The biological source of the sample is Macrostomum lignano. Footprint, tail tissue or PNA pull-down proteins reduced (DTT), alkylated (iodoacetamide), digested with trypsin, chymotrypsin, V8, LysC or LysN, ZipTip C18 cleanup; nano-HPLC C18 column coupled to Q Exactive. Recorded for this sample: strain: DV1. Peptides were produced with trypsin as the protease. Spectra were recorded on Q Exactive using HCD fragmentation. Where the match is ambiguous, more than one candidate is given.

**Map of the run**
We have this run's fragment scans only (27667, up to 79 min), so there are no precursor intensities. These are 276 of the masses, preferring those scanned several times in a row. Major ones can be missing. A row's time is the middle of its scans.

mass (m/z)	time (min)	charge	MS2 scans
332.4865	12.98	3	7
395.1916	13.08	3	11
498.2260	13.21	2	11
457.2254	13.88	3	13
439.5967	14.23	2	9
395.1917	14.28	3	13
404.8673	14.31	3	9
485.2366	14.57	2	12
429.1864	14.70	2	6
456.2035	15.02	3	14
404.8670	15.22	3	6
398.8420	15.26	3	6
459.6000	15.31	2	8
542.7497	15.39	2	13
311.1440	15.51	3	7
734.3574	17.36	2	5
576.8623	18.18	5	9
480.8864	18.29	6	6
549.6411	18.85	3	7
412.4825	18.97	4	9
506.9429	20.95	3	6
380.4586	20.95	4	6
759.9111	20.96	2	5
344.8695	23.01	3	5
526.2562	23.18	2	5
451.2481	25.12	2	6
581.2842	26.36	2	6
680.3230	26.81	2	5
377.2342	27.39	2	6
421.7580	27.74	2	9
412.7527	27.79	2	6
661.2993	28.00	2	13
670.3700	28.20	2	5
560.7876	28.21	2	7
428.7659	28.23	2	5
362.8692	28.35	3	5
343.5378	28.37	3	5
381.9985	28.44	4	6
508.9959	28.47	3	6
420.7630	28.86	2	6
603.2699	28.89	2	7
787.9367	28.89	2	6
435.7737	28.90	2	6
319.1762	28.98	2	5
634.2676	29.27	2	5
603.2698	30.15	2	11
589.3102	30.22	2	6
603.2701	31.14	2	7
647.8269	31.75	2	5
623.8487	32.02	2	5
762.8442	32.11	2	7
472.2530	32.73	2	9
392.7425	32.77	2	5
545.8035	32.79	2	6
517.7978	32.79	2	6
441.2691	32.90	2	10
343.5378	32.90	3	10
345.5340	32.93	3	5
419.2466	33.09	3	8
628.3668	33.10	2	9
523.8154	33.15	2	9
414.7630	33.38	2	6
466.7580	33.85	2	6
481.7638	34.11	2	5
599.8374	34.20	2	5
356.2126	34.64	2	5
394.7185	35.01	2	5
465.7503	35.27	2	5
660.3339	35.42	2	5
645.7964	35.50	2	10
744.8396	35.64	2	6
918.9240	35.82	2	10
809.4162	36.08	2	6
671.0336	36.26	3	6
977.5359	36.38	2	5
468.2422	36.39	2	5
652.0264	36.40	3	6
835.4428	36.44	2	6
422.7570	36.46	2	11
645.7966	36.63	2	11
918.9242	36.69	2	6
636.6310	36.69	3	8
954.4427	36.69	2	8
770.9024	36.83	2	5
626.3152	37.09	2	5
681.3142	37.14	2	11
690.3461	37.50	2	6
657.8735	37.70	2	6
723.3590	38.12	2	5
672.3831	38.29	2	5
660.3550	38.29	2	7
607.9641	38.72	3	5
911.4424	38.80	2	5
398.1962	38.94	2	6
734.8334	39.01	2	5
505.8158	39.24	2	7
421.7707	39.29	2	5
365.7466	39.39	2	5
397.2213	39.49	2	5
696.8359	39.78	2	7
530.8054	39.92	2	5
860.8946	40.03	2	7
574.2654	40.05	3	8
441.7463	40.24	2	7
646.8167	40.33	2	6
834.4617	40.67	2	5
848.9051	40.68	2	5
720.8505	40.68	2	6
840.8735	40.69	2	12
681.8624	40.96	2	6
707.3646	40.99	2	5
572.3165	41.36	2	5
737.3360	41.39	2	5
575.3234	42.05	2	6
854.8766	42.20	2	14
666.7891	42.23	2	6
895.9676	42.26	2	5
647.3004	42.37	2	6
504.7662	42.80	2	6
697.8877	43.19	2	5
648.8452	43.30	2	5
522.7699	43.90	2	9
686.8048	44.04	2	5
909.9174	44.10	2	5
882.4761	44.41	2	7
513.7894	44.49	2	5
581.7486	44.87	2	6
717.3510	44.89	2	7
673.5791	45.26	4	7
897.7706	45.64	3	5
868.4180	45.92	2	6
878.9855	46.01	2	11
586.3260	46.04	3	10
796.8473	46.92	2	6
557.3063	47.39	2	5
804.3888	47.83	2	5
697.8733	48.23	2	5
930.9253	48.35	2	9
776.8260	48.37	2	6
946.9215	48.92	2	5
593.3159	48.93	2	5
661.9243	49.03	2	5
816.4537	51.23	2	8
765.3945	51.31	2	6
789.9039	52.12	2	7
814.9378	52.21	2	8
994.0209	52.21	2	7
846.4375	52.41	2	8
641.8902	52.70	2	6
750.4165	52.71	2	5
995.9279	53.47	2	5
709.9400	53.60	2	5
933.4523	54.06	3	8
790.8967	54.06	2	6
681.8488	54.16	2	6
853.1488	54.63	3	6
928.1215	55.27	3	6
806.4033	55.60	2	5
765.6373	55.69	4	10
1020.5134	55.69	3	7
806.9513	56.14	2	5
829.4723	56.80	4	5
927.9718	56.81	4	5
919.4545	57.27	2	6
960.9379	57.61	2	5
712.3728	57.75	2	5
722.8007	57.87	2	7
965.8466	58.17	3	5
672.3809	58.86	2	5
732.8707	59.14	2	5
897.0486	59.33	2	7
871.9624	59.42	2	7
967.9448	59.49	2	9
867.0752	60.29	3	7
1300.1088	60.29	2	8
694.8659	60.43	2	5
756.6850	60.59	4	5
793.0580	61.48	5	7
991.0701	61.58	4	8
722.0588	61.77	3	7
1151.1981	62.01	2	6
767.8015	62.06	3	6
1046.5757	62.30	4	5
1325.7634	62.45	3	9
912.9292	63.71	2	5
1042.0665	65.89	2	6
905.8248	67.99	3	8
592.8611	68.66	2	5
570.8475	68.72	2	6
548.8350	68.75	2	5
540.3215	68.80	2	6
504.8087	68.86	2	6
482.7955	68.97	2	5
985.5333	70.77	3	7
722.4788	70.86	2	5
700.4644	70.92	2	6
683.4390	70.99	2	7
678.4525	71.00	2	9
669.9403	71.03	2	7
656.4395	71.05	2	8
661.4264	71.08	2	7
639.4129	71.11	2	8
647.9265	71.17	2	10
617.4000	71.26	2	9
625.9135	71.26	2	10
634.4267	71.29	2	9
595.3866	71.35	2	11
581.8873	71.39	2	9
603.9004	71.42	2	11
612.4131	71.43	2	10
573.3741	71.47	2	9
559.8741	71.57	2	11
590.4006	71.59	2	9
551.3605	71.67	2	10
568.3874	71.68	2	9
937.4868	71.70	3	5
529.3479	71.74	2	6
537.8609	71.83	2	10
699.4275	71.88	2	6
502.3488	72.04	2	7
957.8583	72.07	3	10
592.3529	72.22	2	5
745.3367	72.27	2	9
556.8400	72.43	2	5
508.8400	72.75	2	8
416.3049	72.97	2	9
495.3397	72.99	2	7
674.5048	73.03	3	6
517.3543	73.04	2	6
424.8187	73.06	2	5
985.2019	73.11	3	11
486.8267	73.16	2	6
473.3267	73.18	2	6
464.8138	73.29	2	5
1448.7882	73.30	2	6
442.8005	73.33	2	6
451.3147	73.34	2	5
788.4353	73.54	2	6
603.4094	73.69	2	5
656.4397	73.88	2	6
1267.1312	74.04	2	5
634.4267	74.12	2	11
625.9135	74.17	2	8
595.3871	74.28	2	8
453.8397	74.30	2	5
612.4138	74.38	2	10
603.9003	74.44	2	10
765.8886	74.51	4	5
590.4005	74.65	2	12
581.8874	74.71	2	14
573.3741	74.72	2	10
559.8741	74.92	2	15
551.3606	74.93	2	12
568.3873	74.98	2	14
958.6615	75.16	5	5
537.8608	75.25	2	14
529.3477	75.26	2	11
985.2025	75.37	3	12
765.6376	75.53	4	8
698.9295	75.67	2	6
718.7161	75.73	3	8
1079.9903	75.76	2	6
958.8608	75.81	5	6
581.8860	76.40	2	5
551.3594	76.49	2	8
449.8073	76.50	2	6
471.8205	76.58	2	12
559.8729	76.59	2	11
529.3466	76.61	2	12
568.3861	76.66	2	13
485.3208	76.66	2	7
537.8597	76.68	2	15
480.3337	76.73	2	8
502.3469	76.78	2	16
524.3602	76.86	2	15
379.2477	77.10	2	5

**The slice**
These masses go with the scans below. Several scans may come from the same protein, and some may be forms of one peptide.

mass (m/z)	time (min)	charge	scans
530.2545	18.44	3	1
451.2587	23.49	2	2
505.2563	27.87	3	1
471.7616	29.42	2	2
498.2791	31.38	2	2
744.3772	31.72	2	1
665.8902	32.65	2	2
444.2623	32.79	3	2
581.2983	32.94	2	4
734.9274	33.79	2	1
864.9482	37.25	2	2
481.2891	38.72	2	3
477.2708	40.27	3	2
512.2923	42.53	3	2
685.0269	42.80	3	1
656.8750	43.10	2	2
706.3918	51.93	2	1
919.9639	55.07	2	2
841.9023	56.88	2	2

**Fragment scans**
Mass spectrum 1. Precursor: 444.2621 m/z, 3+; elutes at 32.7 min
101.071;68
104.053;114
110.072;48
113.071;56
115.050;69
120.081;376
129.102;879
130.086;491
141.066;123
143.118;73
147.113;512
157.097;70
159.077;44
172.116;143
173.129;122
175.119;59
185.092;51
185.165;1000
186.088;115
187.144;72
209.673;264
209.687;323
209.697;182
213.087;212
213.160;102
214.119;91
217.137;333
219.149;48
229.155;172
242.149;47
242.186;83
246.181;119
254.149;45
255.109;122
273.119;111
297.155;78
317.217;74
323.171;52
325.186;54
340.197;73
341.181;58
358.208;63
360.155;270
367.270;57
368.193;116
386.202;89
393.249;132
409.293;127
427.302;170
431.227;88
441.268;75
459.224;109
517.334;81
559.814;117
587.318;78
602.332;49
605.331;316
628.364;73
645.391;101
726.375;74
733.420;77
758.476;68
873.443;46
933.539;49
Proposed peptide: LVGGASLKPDFVK
ID confidence: 0.99
Fragment ions:
mz,ion
120.081,immonium F
129.102,y1-H2O
130.086,y1-NH3
147.113,y1
185.165,a2
186.088,GGA internal
213.160,b2
214.119,VGG internal
229.155,y2-NH3
242.186,a3
246.181,y2
273.119,GGAS internal
341.181,KPD internal
358.208,y6-H2O^2
360.155,PDF internal
393.249,y3
459.224,PDFV internal
559.814,y11^2
587.318,y5-H2O
605.331,y5
733.420,y6
933.539,y8

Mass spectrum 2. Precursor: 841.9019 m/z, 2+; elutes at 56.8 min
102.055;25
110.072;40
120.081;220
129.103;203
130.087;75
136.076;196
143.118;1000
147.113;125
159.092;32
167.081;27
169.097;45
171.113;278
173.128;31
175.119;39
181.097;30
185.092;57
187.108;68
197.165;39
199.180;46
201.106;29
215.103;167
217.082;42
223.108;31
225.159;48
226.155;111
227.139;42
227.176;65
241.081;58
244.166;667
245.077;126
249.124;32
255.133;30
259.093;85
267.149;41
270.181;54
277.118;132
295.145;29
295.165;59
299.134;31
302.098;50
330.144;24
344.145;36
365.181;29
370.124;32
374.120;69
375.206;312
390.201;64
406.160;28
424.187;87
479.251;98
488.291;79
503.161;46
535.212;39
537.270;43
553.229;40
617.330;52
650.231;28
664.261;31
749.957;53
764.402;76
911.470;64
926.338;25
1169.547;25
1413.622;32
Proposed peptide: GIVDEEEFFEIMPK
ID confidence: 0.99
Fragment ions:
mz,ion
102.055,immonium E
120.081,immonium F
129.103,y1-H2O
130.087,y1-NH3
143.118,a2
147.113,y1
171.113,b2
187.108,VD-CO internal
215.103,VD internal
217.082,DE-CO internal
226.155,y2-H2O
227.139,y2-NH3
241.081,EE-H2O internal
244.166,y2
245.077,DE internal
249.124,EF-CO internal
259.093,EE internal
267.149,FF-CO internal
270.181,b3
277.118,EF internal
295.145,FF internal
344.145,VDE internal
374.120,DEE internal
375.206,y3
390.201,FEI internal
406.160,EEF internal
424.187,EFF internal
488.291,y4
503.161,DEEE internal
537.270,FFEI internal
553.229,EEFF internal
617.330,y5
764.402,y6
911.470,y7
1169.547,y9
1413.622,y11

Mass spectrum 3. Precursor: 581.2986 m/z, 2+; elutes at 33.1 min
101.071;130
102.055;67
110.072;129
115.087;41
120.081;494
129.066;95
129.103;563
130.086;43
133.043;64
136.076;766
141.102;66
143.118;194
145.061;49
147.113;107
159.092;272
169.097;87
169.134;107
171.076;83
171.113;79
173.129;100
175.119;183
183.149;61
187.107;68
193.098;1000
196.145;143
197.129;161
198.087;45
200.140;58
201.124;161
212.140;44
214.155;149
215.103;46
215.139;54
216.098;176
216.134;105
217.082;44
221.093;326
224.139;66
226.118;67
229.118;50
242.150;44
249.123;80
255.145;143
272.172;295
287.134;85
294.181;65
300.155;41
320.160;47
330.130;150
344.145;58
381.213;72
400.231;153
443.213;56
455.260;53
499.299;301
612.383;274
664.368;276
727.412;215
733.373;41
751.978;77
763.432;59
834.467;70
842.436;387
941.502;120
Proposed peptide: GYVDDIVQPR
ID confidence: 0.99
Fragment ions:
mz,ion
101.071,immonium Q
136.076,immonium Y
175.119,y1
187.107,VD-CO internal
193.098,a2
215.103,VD internal
221.093,b2
226.118,QP internal
229.118,DI internal
255.145,y2-NH3
272.172,y2
320.160,b3
330.130,VDD internal
344.145,DDI internal
400.231,y3
443.213,VDDI internal
499.299,y4
612.383,y5
727.412,y6
842.436,y7
941.502,y8
Probable second peptide in the scan: ISQAVPSVSFK, 2+, precursor 581.83. Ions: y1 147.113, b2 201.124, y2 294.181, y3 381.213, y6 664.368, y7 763.432, y8 834.467

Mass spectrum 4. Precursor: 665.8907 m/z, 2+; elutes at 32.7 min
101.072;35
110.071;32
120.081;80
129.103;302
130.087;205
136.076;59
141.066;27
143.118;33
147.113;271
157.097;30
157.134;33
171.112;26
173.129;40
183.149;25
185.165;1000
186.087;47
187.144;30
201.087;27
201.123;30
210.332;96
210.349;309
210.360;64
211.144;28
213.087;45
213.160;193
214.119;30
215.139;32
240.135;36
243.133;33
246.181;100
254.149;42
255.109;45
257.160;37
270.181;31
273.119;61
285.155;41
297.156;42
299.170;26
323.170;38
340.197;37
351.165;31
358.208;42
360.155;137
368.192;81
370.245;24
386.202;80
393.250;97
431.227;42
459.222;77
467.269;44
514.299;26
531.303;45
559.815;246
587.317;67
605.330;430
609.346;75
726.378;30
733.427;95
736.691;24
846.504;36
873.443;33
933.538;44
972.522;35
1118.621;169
Same neutral mass as scan 1, at another charge and at about the same time. Shared peaks include scan 1's b2, y1, y2, y3, y5, y6, y8 and y11^2.
Proposed peptide: LVGGASLKPDFVK
ID confidence: 0.99
Fragment ions:
mz,ion
120.081,immonium F
129.103,y1-H2O
130.087,y1-NH3
147.113,y1
157.097,VG internal
173.129,SL-CO internal
185.165,a2
186.087,GGA internal
201.123,SL internal
213.087,PD internal
213.160,b2
214.119,VGG internal
246.181,y2
270.181,b3
273.119,GGAS internal
285.155,VGGA internal
358.208,y6-H2O^2
360.155,PDF internal
393.250,y3
459.222,PDFV internal
531.303,y10^2
559.815,y11^2
587.317,y5-H2O
605.330,y5
609.346,y12^2
733.427,y6
846.504,y7
933.538,y8
1118.621,y11

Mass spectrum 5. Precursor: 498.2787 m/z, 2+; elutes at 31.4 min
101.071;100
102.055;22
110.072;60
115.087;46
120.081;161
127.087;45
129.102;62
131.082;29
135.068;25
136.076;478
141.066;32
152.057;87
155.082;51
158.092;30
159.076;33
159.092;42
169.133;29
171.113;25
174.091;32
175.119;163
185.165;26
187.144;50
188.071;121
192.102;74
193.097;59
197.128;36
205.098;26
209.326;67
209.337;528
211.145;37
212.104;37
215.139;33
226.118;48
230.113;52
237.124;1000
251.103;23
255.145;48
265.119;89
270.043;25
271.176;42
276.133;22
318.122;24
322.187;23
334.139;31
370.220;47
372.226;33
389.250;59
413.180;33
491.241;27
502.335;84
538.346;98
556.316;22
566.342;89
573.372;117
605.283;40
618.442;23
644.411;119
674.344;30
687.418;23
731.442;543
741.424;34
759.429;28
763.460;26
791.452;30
Proposed peptide: TYSAALTLR
ID confidence: 0.99
Fragment ions:
mz,ion
131.082,SA-CO internal
136.076,immonium Y
141.066,SA-H2O internal
158.092,y1-NH3
159.076,SA internal
175.119,y1
187.144,LT-CO internal
197.128,LT-H2O internal
212.104,SAA-H2O internal
215.139,LT internal
230.113,SAA internal
237.124,a2
251.103,YS internal
265.119,b2
271.176,y2-NH3
334.139,b3-H2O
372.226,y3-NH3
389.250,y3
502.335,y4
573.372,y5
644.411,y6
731.442,y7

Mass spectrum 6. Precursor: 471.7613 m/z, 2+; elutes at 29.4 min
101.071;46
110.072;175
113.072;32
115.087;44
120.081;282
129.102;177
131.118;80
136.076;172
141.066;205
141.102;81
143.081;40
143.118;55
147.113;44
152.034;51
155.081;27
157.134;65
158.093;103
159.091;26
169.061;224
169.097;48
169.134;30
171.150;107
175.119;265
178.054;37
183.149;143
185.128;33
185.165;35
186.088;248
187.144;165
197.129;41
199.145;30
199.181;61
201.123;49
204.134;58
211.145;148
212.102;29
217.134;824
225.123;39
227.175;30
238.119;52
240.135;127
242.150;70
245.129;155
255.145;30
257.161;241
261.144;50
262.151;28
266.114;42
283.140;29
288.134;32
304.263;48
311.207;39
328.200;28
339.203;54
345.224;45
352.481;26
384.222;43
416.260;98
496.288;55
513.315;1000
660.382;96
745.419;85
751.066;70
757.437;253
Proposed peptide: ANPFPAAVR
ID confidence: 0.99
Fragment ions:
mz,ion
115.087,AA-CO internal
120.081,immonium F
141.102,PA-CO internal
143.081,AA internal
158.093,a2
169.061,b2-NH3
169.097,PA internal
175.119,y1
186.088,b2
212.102,NP internal
217.134,PF-CO internal
240.135,PAA internal
242.150,AAV internal
245.129,PF internal
255.145,a3
257.161,y5^2
266.114,b3-NH3
283.140,b3
328.200,y3-NH3
339.203,PAAV internal
345.224,y3
416.260,y4
496.288,y5-NH3
513.315,y5
660.382,y6
757.437,y7

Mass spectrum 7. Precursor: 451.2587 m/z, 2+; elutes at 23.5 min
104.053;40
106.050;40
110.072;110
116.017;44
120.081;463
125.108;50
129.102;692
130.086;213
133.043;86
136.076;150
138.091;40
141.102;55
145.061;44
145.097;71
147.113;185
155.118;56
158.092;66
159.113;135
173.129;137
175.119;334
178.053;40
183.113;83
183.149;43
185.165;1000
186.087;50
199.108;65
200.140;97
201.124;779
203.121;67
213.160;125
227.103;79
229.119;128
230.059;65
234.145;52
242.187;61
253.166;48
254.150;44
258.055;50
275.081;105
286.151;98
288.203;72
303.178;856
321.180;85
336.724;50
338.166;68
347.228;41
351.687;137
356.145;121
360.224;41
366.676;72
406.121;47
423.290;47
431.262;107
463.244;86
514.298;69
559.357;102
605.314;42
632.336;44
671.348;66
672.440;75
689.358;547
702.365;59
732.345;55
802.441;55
Proposed peptide: VIGTLDQR
ID confidence: 0.98
Fragment ions:
mz,ion
158.092,y1-NH3
175.119,y1
185.165,a2
213.160,b2
242.187,a3
286.151,y2-NH3
303.178,y2
632.336,y5
671.348,y6-H2O
689.358,y6
802.441,y7

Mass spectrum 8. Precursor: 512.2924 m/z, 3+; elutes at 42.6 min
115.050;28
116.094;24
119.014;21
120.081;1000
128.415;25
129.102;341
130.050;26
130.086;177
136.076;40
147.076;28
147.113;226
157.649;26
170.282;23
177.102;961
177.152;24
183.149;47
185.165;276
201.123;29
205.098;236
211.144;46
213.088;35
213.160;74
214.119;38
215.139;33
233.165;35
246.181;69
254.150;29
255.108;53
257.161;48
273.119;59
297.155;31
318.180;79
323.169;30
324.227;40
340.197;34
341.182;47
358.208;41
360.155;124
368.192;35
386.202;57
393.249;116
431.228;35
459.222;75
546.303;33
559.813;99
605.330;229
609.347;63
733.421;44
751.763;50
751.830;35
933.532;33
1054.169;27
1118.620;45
Relative to scan 4, the neutral mass is about 204.09 Da heavier. Recurring here: that scan's y2, y3, y5, y6, y8, y11, y11^2 and y12^2.
Proposed peptide: GFLVGGASLKPDFVK
ID confidence: 0.99
Fragment ions:
mz,ion
115.050,GG internal
120.081,immonium F
129.102,y1-H2O
130.086,y1-NH3
147.113,y1
177.102,a2
185.165,LV-CO internal
201.123,SL internal
205.098,b2
213.088,PD internal
213.160,LV internal
214.119,VGG internal
246.181,y2
273.119,GGAS internal
318.180,b3
341.182,KPD internal
358.208,y6-H2O^2
360.155,PDF internal
393.249,y3
459.222,PDFV internal
559.813,y11^2
605.330,y5
609.347,y12^2
733.421,y6
933.532,y8
1118.620,y11

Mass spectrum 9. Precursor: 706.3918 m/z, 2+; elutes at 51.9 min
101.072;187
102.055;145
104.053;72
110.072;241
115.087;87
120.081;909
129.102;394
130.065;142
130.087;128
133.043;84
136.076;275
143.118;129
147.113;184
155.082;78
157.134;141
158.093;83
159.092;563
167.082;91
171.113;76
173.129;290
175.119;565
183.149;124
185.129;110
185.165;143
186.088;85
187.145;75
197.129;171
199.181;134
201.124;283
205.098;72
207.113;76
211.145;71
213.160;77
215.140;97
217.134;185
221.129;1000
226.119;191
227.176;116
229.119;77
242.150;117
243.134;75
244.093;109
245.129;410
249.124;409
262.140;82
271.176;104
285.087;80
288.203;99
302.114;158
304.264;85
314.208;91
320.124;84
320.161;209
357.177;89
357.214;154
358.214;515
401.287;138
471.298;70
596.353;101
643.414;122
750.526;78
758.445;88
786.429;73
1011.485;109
Proposed peptide: [-17.0265]-QLIC[+57.0215]RDLELLR
ID confidence: 0.70
Fragment ions:
mz,ion
101.072,immonium Q
102.055,immonium E
133.043,immonium C(cam)
158.093,y1-NH3
175.119,y1
197.129,a2
207.113,b2-H2O
271.176,y2-NH3
288.203,y2
401.287,y3
643.414,y5
758.445,y6
1011.485,b8

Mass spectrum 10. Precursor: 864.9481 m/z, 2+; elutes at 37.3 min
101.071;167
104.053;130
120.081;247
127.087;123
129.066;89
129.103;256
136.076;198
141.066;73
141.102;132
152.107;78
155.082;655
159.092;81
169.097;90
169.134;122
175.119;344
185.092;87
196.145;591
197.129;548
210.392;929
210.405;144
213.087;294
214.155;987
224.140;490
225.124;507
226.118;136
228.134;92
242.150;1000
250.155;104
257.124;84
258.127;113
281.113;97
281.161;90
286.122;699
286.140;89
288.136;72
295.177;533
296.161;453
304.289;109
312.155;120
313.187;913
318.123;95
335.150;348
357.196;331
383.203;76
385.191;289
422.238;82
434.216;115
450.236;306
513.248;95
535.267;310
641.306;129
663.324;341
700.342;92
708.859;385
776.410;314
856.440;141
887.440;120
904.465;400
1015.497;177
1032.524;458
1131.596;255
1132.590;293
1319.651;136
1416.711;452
Proposed peptide: QLAPGMVQQIQTVC[+57.0215]R
ID confidence: 0.99
Fragment ions:
mz,ion
101.071,a1
104.053,immonium M
127.087,PG-CO internal
141.102,AP-CO internal
155.082,PG internal
169.097,AP internal
175.119,y1
214.155,a2
224.140,b2-H2O
225.124,b2-NH3
226.118,APG internal
228.134,VQ internal
242.150,b2
257.124,QQ internal
286.122,PGM internal
288.136,GMV internal
295.177,b3-H2O
296.161,b3-NH3
313.187,b3
318.123,y2-NH3
335.150,y2
385.191,PGMV internal
434.216,y3
450.236,b5-NH3
513.248,PGMVQ internal
535.267,y4
641.306,PGMVQQ internal
663.324,y5
700.342,y12-NH3^2
708.859,y12^2
776.410,y6
856.440,precursor-NH3^2
887.440,y7-NH3
904.465,y7
1015.497,y8-NH3
1032.524,y8
1131.596,y9
1132.590,y9 iso1
1319.651,y11
1416.711,y12

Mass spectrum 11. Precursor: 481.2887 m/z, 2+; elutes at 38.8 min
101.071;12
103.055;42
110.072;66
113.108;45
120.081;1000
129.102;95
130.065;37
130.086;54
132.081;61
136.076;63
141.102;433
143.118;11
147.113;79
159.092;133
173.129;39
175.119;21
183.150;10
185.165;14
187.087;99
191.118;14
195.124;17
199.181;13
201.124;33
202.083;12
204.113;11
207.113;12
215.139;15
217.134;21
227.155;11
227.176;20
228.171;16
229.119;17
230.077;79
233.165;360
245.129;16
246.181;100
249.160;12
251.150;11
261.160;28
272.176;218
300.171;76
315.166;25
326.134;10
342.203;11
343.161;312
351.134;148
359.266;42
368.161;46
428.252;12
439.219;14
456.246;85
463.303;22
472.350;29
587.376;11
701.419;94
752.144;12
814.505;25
Proposed peptide: unidentified

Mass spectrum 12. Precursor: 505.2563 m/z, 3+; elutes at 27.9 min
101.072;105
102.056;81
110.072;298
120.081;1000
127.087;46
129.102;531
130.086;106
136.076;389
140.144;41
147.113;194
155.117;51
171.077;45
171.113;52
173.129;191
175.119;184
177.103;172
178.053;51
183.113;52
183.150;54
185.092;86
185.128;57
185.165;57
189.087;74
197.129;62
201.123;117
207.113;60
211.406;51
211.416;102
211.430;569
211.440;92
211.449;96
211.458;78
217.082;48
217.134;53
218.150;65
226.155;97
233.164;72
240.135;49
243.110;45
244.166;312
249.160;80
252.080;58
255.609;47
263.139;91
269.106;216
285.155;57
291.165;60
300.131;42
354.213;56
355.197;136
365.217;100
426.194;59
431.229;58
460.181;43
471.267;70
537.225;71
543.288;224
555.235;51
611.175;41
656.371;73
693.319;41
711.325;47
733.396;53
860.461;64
Proposed peptide: MHGQTVGFLGNQPK
ID confidence: 0.98
Fragment ions:
mz,ion
101.072,immonium Q
110.072,immonium H
120.081,immonium F
129.102,y1-H2O
130.086,y1-NH3
147.113,y1
226.155,y2-H2O
244.166,y2
269.106,b2
285.155,LGN internal
300.131,GNQ internal
354.213,y3-H2O
355.197,y3-NH3
537.225,b5-H2O
543.288,y5
555.235,b5
656.371,y6
693.319,b7-H2O
711.325,b7
860.461,y8

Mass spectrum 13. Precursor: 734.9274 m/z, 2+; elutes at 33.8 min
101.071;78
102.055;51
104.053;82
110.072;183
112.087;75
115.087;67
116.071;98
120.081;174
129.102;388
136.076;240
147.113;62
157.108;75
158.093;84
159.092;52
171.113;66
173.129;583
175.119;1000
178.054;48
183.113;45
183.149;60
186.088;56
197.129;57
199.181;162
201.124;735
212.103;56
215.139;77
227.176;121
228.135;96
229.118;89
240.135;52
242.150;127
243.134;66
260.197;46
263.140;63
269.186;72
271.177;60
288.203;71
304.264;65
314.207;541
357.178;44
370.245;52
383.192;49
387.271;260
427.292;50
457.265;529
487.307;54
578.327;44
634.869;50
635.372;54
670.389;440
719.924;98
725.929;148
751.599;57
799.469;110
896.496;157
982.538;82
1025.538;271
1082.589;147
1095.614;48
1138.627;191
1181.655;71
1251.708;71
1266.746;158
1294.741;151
Proposed peptide: SLLIESRPGEVIR
ID confidence: 0.99
Fragment ions:
mz,ion
102.055,immonium E
112.087,immonium R-NH3
157.108,y1-H2O
158.093,y1-NH3
173.129,a2
175.119,y1
183.113,b2-H2O
199.181,LL-CO internal
201.124,b2
215.139,IE-CO internal
227.176,LL internal
229.118,EV internal
243.134,IE internal
271.177,y2-NH3
288.203,y2
314.207,b3
370.245,y3-NH3
383.192,PGEV internal
387.271,y3
427.292,b4
457.265,y8^2
578.327,y10^2
634.869,y11^2
635.372,y11^2 iso1
670.389,y6
725.929,precursor-H2O^2
799.469,b7
896.496,y8-NH3
1025.538,y9-NH3
1082.589,b10
1138.627,y10-NH3
1181.655,b11
1251.708,y11-NH3
1266.746,a12
1294.741,b12

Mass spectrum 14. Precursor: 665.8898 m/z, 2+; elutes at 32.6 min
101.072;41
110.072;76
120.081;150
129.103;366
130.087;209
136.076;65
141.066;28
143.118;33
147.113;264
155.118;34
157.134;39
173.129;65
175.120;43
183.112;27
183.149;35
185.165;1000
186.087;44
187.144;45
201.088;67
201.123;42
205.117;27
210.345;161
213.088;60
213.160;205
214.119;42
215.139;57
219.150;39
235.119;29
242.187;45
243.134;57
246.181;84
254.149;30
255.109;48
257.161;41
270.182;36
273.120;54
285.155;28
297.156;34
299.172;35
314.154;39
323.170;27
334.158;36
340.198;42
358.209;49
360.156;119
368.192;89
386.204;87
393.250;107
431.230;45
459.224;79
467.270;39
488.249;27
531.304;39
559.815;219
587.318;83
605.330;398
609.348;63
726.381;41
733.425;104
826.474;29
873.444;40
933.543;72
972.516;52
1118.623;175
Same neutral mass as scan 1, at another charge and at about the same time. Recurring here: that scan's b2, y1, y2, y3, y5, y6, y8 and y11^2.
Proposed peptide: LVGGASLKPDFVK
ID confidence: 0.99
Fragment ions:
mz,ion
120.081,immonium F
129.103,y1-H2O
130.087,y1-NH3
147.113,y1
173.129,SL-CO internal
183.112,SL-H2O internal
185.165,a2
186.087,GGA internal
201.123,SL internal
213.088,PD internal
213.160,b2
214.119,VGG internal
242.187,a3
246.181,y2
270.182,b3
273.120,GGAS internal
285.155,VGGA internal
358.209,y6-H2O^2
360.156,PDF internal
393.250,y3
459.224,PDFV internal
467.270,y8^2
488.249,KPDF internal
531.304,y10^2
559.815,y11^2
587.318,y5-H2O
605.330,y5
609.348,y12^2
733.425,y6
933.543,y8
1118.623,y11

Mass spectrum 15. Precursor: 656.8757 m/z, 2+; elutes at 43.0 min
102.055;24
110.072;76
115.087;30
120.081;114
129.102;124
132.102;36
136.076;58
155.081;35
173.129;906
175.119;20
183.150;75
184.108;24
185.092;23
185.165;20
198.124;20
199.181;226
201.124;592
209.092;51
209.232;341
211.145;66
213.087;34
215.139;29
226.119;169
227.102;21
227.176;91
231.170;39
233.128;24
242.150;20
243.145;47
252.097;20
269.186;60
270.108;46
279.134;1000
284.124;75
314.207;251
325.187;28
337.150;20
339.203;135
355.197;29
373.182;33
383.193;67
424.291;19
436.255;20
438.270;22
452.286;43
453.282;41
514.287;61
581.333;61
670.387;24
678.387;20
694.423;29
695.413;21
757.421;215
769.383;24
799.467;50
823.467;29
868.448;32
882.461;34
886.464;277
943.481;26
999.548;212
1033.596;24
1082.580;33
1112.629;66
Relative to scan 13, the neutral mass is about 156.10 Da lighter. Recurring here: that scan's b2, b3, b7 and b10. Shifted by that mass: that scan's y2 to 132.102 (y1 here), y3 to 231.170 (y2 here), y6 to 514.287 (y5 here).
Proposed peptide: SLLIESRPGEVI
ID confidence: 0.99
Fragment ions:
mz,ion
102.055,immonium E
132.102,y1
155.081,PG internal
173.129,a2
199.181,LL-CO internal
201.124,b2
227.176,LL internal
231.170,y2
284.124,PGE internal
314.207,b3
373.182,ESR internal
383.193,PGEV internal
514.287,y5
670.387,y6
757.421,y7
799.467,b7
868.448,y8-H2O
886.464,y8
999.548,y9
1082.580,b10
1112.629,y10

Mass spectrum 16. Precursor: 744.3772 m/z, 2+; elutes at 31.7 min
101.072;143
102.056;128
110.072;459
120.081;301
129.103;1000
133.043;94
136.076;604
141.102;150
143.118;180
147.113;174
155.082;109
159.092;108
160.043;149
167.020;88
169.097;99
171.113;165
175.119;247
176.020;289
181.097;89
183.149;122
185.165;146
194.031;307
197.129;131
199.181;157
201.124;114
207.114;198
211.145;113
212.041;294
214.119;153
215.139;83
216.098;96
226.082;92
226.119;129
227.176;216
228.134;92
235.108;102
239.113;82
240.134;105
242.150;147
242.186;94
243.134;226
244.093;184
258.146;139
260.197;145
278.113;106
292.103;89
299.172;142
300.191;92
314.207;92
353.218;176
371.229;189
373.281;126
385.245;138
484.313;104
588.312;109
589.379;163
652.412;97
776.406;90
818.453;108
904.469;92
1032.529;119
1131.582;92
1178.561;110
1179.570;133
Against scan 10, this peptide measures about 241.14 Da lighter. Shared peaks include scan 10's y1, y6, y7 and y8.
Proposed peptide: APGMVQQIQTVC[+57.0215]R
ID confidence: 0.90
Fragment ions:
mz,ion
101.072,immonium Q
133.043,immonium C(cam)
141.102,a2
169.097,b2
175.119,y1
226.119,b3
776.406,y6
904.469,y7
1032.529,y8

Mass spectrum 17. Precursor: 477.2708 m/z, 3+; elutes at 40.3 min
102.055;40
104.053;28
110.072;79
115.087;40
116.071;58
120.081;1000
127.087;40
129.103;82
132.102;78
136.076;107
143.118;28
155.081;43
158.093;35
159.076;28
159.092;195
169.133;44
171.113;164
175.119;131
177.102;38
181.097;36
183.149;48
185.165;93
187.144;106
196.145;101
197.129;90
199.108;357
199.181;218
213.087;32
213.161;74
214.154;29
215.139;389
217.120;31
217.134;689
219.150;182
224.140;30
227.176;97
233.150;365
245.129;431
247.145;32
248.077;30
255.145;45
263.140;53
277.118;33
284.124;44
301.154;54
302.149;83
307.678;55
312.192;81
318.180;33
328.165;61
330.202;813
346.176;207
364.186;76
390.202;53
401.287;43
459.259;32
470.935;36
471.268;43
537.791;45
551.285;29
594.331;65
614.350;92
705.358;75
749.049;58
Proposed peptide: QLIC[+57.0215]RDLELLR as its M+1 isotope
ID confidence: 0.50
Fragment ions:
mz,ion
102.055,immonium E
158.093,y1-NH3
175.119,y1
214.154,a2
224.140,b2-H2O
401.287,y3
470.935,precursor-H2O^3
471.268,precursor-NH3^3
537.791,y8^2
594.331,y9^2

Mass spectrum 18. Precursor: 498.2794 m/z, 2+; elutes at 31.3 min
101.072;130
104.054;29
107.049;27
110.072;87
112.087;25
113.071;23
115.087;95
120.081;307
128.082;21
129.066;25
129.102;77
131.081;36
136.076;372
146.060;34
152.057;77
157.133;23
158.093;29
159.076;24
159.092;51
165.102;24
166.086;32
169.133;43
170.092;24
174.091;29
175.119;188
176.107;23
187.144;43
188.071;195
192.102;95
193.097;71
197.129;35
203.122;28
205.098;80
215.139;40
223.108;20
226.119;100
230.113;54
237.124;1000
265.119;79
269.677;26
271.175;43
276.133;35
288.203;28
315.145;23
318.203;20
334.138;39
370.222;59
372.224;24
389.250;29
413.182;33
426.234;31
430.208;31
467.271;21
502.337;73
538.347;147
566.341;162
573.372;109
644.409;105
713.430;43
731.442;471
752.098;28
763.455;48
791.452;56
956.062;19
The same precursor as scan 5 and at about the same time. The peaks in common include that scan's b2, y1, y3, y4, y5, y6 and y7.
Proposed peptide: TYSAALTLR
ID confidence: 0.99
Fragment ions:
mz,ion
112.087,immonium R-NH3
131.081,SA-CO internal
136.076,immonium Y
158.093,y1-NH3
159.076,SA internal
175.119,y1
187.144,LT-CO internal
197.129,LT-H2O internal
215.139,LT internal
230.113,SAA internal
237.124,a2
265.119,b2
271.175,y2-NH3
288.203,y2
334.138,b3-H2O
372.224,y3-NH3
389.250,y3
502.337,y4
573.372,y5
644.409,y6
713.430,y7-H2O
731.442,y7

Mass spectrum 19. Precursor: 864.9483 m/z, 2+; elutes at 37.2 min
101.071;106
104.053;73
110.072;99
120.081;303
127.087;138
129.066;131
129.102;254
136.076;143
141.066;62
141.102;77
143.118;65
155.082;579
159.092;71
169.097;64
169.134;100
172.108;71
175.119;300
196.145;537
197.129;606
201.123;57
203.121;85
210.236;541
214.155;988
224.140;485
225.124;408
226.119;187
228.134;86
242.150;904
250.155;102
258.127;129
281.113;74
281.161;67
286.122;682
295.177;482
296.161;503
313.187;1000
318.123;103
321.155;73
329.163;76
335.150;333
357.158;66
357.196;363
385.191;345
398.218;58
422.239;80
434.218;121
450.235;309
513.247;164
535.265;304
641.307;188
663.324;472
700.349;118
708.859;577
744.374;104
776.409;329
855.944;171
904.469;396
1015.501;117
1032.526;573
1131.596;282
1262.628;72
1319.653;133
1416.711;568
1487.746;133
Same precursor as scan 10 and at about the same time. The peaks in common include scan 10's y5, y6, y7, y8, y9, y11, y12 and y12^2.
Proposed peptide: QLAPGMVQQIQTVC[+57.0215]R
ID confidence: 0.99
Fragment ions:
mz,ion
101.071,a1
104.053,immonium M
127.087,PG-CO internal
141.102,AP-CO internal
155.082,PG internal
169.097,AP internal
175.119,y1
201.123,TV internal
214.155,a2
224.140,b2-H2O
225.124,b2-NH3
226.119,APG internal
228.134,VQ internal
242.150,b2
286.122,PGM internal
295.177,b3-H2O
296.161,b3-NH3
313.187,b3
318.123,y2-NH3
335.150,y2
357.158,APGM internal
385.191,PGMV internal
434.218,y3
450.235,b5-NH3
513.247,PGMVQ internal
535.265,y4
641.307,PGMVQQ internal
663.324,y5
700.349,y12-NH3^2
708.859,y12^2
744.374,y13^2
776.409,y6
855.944,precursor-H2O^2
904.469,y7
1015.501,y8-NH3
1032.526,y8
1131.596,y9
1262.628,y10
1319.653,y11
1416.711,y12
1487.746,y13

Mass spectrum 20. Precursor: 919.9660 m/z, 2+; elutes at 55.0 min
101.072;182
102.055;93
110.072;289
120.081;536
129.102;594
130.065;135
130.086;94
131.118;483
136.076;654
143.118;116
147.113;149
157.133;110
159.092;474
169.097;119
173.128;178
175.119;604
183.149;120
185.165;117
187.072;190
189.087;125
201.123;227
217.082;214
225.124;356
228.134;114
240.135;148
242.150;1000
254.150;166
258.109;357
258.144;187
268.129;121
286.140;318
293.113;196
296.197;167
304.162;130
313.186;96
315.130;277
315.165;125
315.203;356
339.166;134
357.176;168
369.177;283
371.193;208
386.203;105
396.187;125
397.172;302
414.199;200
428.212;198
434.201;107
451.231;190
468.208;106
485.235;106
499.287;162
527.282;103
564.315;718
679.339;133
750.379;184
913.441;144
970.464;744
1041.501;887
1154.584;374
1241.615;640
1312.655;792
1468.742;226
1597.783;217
Proposed peptide: IQEGVASLAGYADIFER
ID confidence: 0.99
Fragment ions:
mz,ion
101.072,immonium Q
102.055,immonium E
120.081,immonium F
136.076,immonium Y
173.128,SL-CO internal
175.119,y1
187.072,EG internal
201.123,SL internal
225.124,b2-NH3
228.134,GVA internal
240.135,VAS-H2O internal
242.150,b2
258.109,QE internal
258.144,VAS internal
268.129,EGV-H2O internal
286.140,EGV internal
304.162,y2
315.130,QEG internal
315.165,GVAS internal
357.176,EGVA internal
371.193,b3
414.199,QEGV internal
428.212,b4
434.201,y3-NH3
451.231,y3
499.287,a5
527.282,b5
564.315,y4
679.339,y5
750.379,y6
913.441,y7
970.464,y8
1041.501,y9
1154.584,y10
1241.615,y11
1312.655,y12
1468.742,y14
1597.783,y15

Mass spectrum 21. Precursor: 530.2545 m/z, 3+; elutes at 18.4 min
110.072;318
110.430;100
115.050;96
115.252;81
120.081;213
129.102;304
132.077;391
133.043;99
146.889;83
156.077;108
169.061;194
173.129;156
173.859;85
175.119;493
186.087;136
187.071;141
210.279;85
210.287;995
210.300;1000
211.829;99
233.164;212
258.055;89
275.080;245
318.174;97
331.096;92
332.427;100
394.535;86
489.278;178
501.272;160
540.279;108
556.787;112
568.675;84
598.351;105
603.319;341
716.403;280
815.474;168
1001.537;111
Proposed peptide: NC[+57.0215]QGQGEVINAKDR
ID confidence: 0.99
Fragment ions:
mz,ion
133.043,immonium C(cam)
175.119,y1
258.055,b2-NH3
275.080,b2
489.278,y4
501.272,y9^2
556.787,y10-NH3^2
603.319,y5
716.403,y6
815.474,y7
1001.537,y9

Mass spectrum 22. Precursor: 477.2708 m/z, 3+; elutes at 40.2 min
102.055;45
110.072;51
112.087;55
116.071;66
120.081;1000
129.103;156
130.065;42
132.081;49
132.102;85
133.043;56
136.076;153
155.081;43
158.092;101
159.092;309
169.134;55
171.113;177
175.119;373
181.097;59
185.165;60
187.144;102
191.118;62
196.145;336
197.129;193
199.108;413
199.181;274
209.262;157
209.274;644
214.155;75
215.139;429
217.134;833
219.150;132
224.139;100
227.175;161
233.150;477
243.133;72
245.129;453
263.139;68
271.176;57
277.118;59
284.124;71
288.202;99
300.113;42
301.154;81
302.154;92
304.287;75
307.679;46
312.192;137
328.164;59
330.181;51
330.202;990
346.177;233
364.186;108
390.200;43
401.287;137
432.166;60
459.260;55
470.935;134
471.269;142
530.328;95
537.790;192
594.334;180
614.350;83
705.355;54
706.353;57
Proposed peptide: QLIC[+57.0215]RDLELLR as its M+1 isotope
ID confidence: 0.90
Fragment ions:
mz,ion
102.055,immonium E
112.087,immonium R-NH3
133.043,immonium C(cam)
158.092,y1-NH3
175.119,y1
214.155,a2
224.139,b2-H2O
271.176,y2-NH3
288.202,y2
401.287,y3
470.935,precursor-H2O^3
471.269,precursor-NH3^3
530.328,y4
537.790,y8^2
594.334,y9^2

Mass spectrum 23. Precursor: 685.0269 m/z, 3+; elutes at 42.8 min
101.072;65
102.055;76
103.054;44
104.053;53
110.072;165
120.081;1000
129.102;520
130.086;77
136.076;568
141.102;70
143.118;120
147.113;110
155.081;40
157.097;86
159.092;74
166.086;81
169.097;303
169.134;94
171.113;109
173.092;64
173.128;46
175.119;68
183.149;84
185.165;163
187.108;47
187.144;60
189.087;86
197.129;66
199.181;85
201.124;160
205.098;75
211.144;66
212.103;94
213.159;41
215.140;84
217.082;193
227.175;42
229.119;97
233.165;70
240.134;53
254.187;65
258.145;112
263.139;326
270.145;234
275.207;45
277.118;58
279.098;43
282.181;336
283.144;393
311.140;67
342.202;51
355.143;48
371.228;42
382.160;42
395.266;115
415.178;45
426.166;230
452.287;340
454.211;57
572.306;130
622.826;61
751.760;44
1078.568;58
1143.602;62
Proposed peptide: FYDLLGVTPNASEQELKK as its M+1 isotope
ID confidence: 0.85
Fragment ions:
mz,ion
101.072,immonium Q
102.055,immonium E
120.081,immonium F
129.102,y1-H2O
130.086,y1-NH3
136.076,immonium Y
147.113,y1
240.134,GVT-H2O internal
258.145,GVT internal
275.207,y2
283.144,a2
311.140,b2
342.202,DLL internal
371.228,ELK internal
426.166,b3
572.306,y10^2
622.826,y11^2
1143.602,y10

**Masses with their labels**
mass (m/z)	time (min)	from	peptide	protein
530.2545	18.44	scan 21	NC[+57.0215]QGQGEVINAKDR	DnaJ homolog subfamily A member 1 (A0A267FJQ0)
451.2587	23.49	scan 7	VIGTLDQR	DnaJ homolog subfamily A member 1 (A0A267FJQ0)
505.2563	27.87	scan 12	MHGQTVGFLGNQPK	Propionyl-CoA carboxylase beta chain, mitochondrial (A0A267E0L9)
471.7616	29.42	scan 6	ANPFPAAVR	Propionyl-CoA carboxylase beta chain, mitochondrial (A0A267E0L9)
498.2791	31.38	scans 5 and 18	TYSAALTLR	Propionyl-CoA carboxylase beta chain, mitochondrial (A0A267E0L9)
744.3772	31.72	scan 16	APGMVQQIQTVC[+57.0215]R	DnaJ homolog subfamily A member 1 (A0A267FJQ0)
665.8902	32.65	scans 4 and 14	LVGGASLKPDFVK	Triosephosphate isomerase (A0A1I8GTQ0)
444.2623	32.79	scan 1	LVGGASLKPDFVK	Triosephosphate isomerase (A0A1I8GTQ0)
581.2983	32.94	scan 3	GYVDDIVQPR	Propionyl-CoA carboxylase beta chain, mitochondrial (A0A267E0L9)
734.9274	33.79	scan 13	SLLIESRPGEVIR	DnaJ homolog subfamily A member 1 (A0A267FJQ0)
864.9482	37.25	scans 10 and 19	QLAPGMVQQIQTVC[+57.0215]R	DnaJ homolog subfamily A member 1 (A0A267FJQ0)
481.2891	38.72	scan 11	unknown	-
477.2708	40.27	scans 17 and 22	QLIC[+57.0215]RDLELLR as its M+1 isotope	Propionyl-CoA carboxylase beta chain, mitochondrial (A0A267E0L9)
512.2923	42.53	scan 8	GFLVGGASLKPDFVK	Triosephosphate isomerase (A0A1I8GTQ0)
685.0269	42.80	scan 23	FYDLLGVTPNASEQELKK as its M+1 isotope	DnaJ homolog subfamily A member 1 (A0A267FJQ0)
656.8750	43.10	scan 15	SLLIESRPGEVI	DnaJ homolog subfamily A member 1 (A0A267FJQ0)
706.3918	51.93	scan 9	[-17.0265]-QLIC[+57.0215]RDLELLR (uncertain)	Propionyl-CoA carboxylase beta chain, mitochondrial (A0A267E0L9), if the peptide is right
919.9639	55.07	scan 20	IQEGVASLAGYADIFER	Propionyl-CoA carboxylase beta chain, mitochondrial (A0A267E0L9)
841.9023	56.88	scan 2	GIVDEEEFFEIMPK	Propionyl-CoA carboxylase beta chain, mitochondrial (A0A267E0L9)

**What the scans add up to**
- Scans 1, 4, 8 and 14: 2 peptides of Triosephosphate isomerase (A0A1I8GTQ0). These scans cover residues 240-254 of its 260 residues.
- Scans 2, 3, 5, 6, 12, 18, 20 and 22: 7 peptides of Propionyl-CoA carboxylase beta chain, mitochondrial (BOX15_Mlig032628g2, A0A267E0L9). These scans cover residues 27-35, 165-181, 321-334, 346-359, 489-507 and 511-521 of its 537 residues. Scans 9 and 17 may belong here too.
- Scans 7, 10, 13, 15, 16, 19, 21 and 23: 7 peptides of DnaJ homolog subfamily A member 1 (BOX15_Mlig009083g1, A0A267FJQ0). These scans cover residues 7-24, 166-194 and 278-298 of its 419 residues.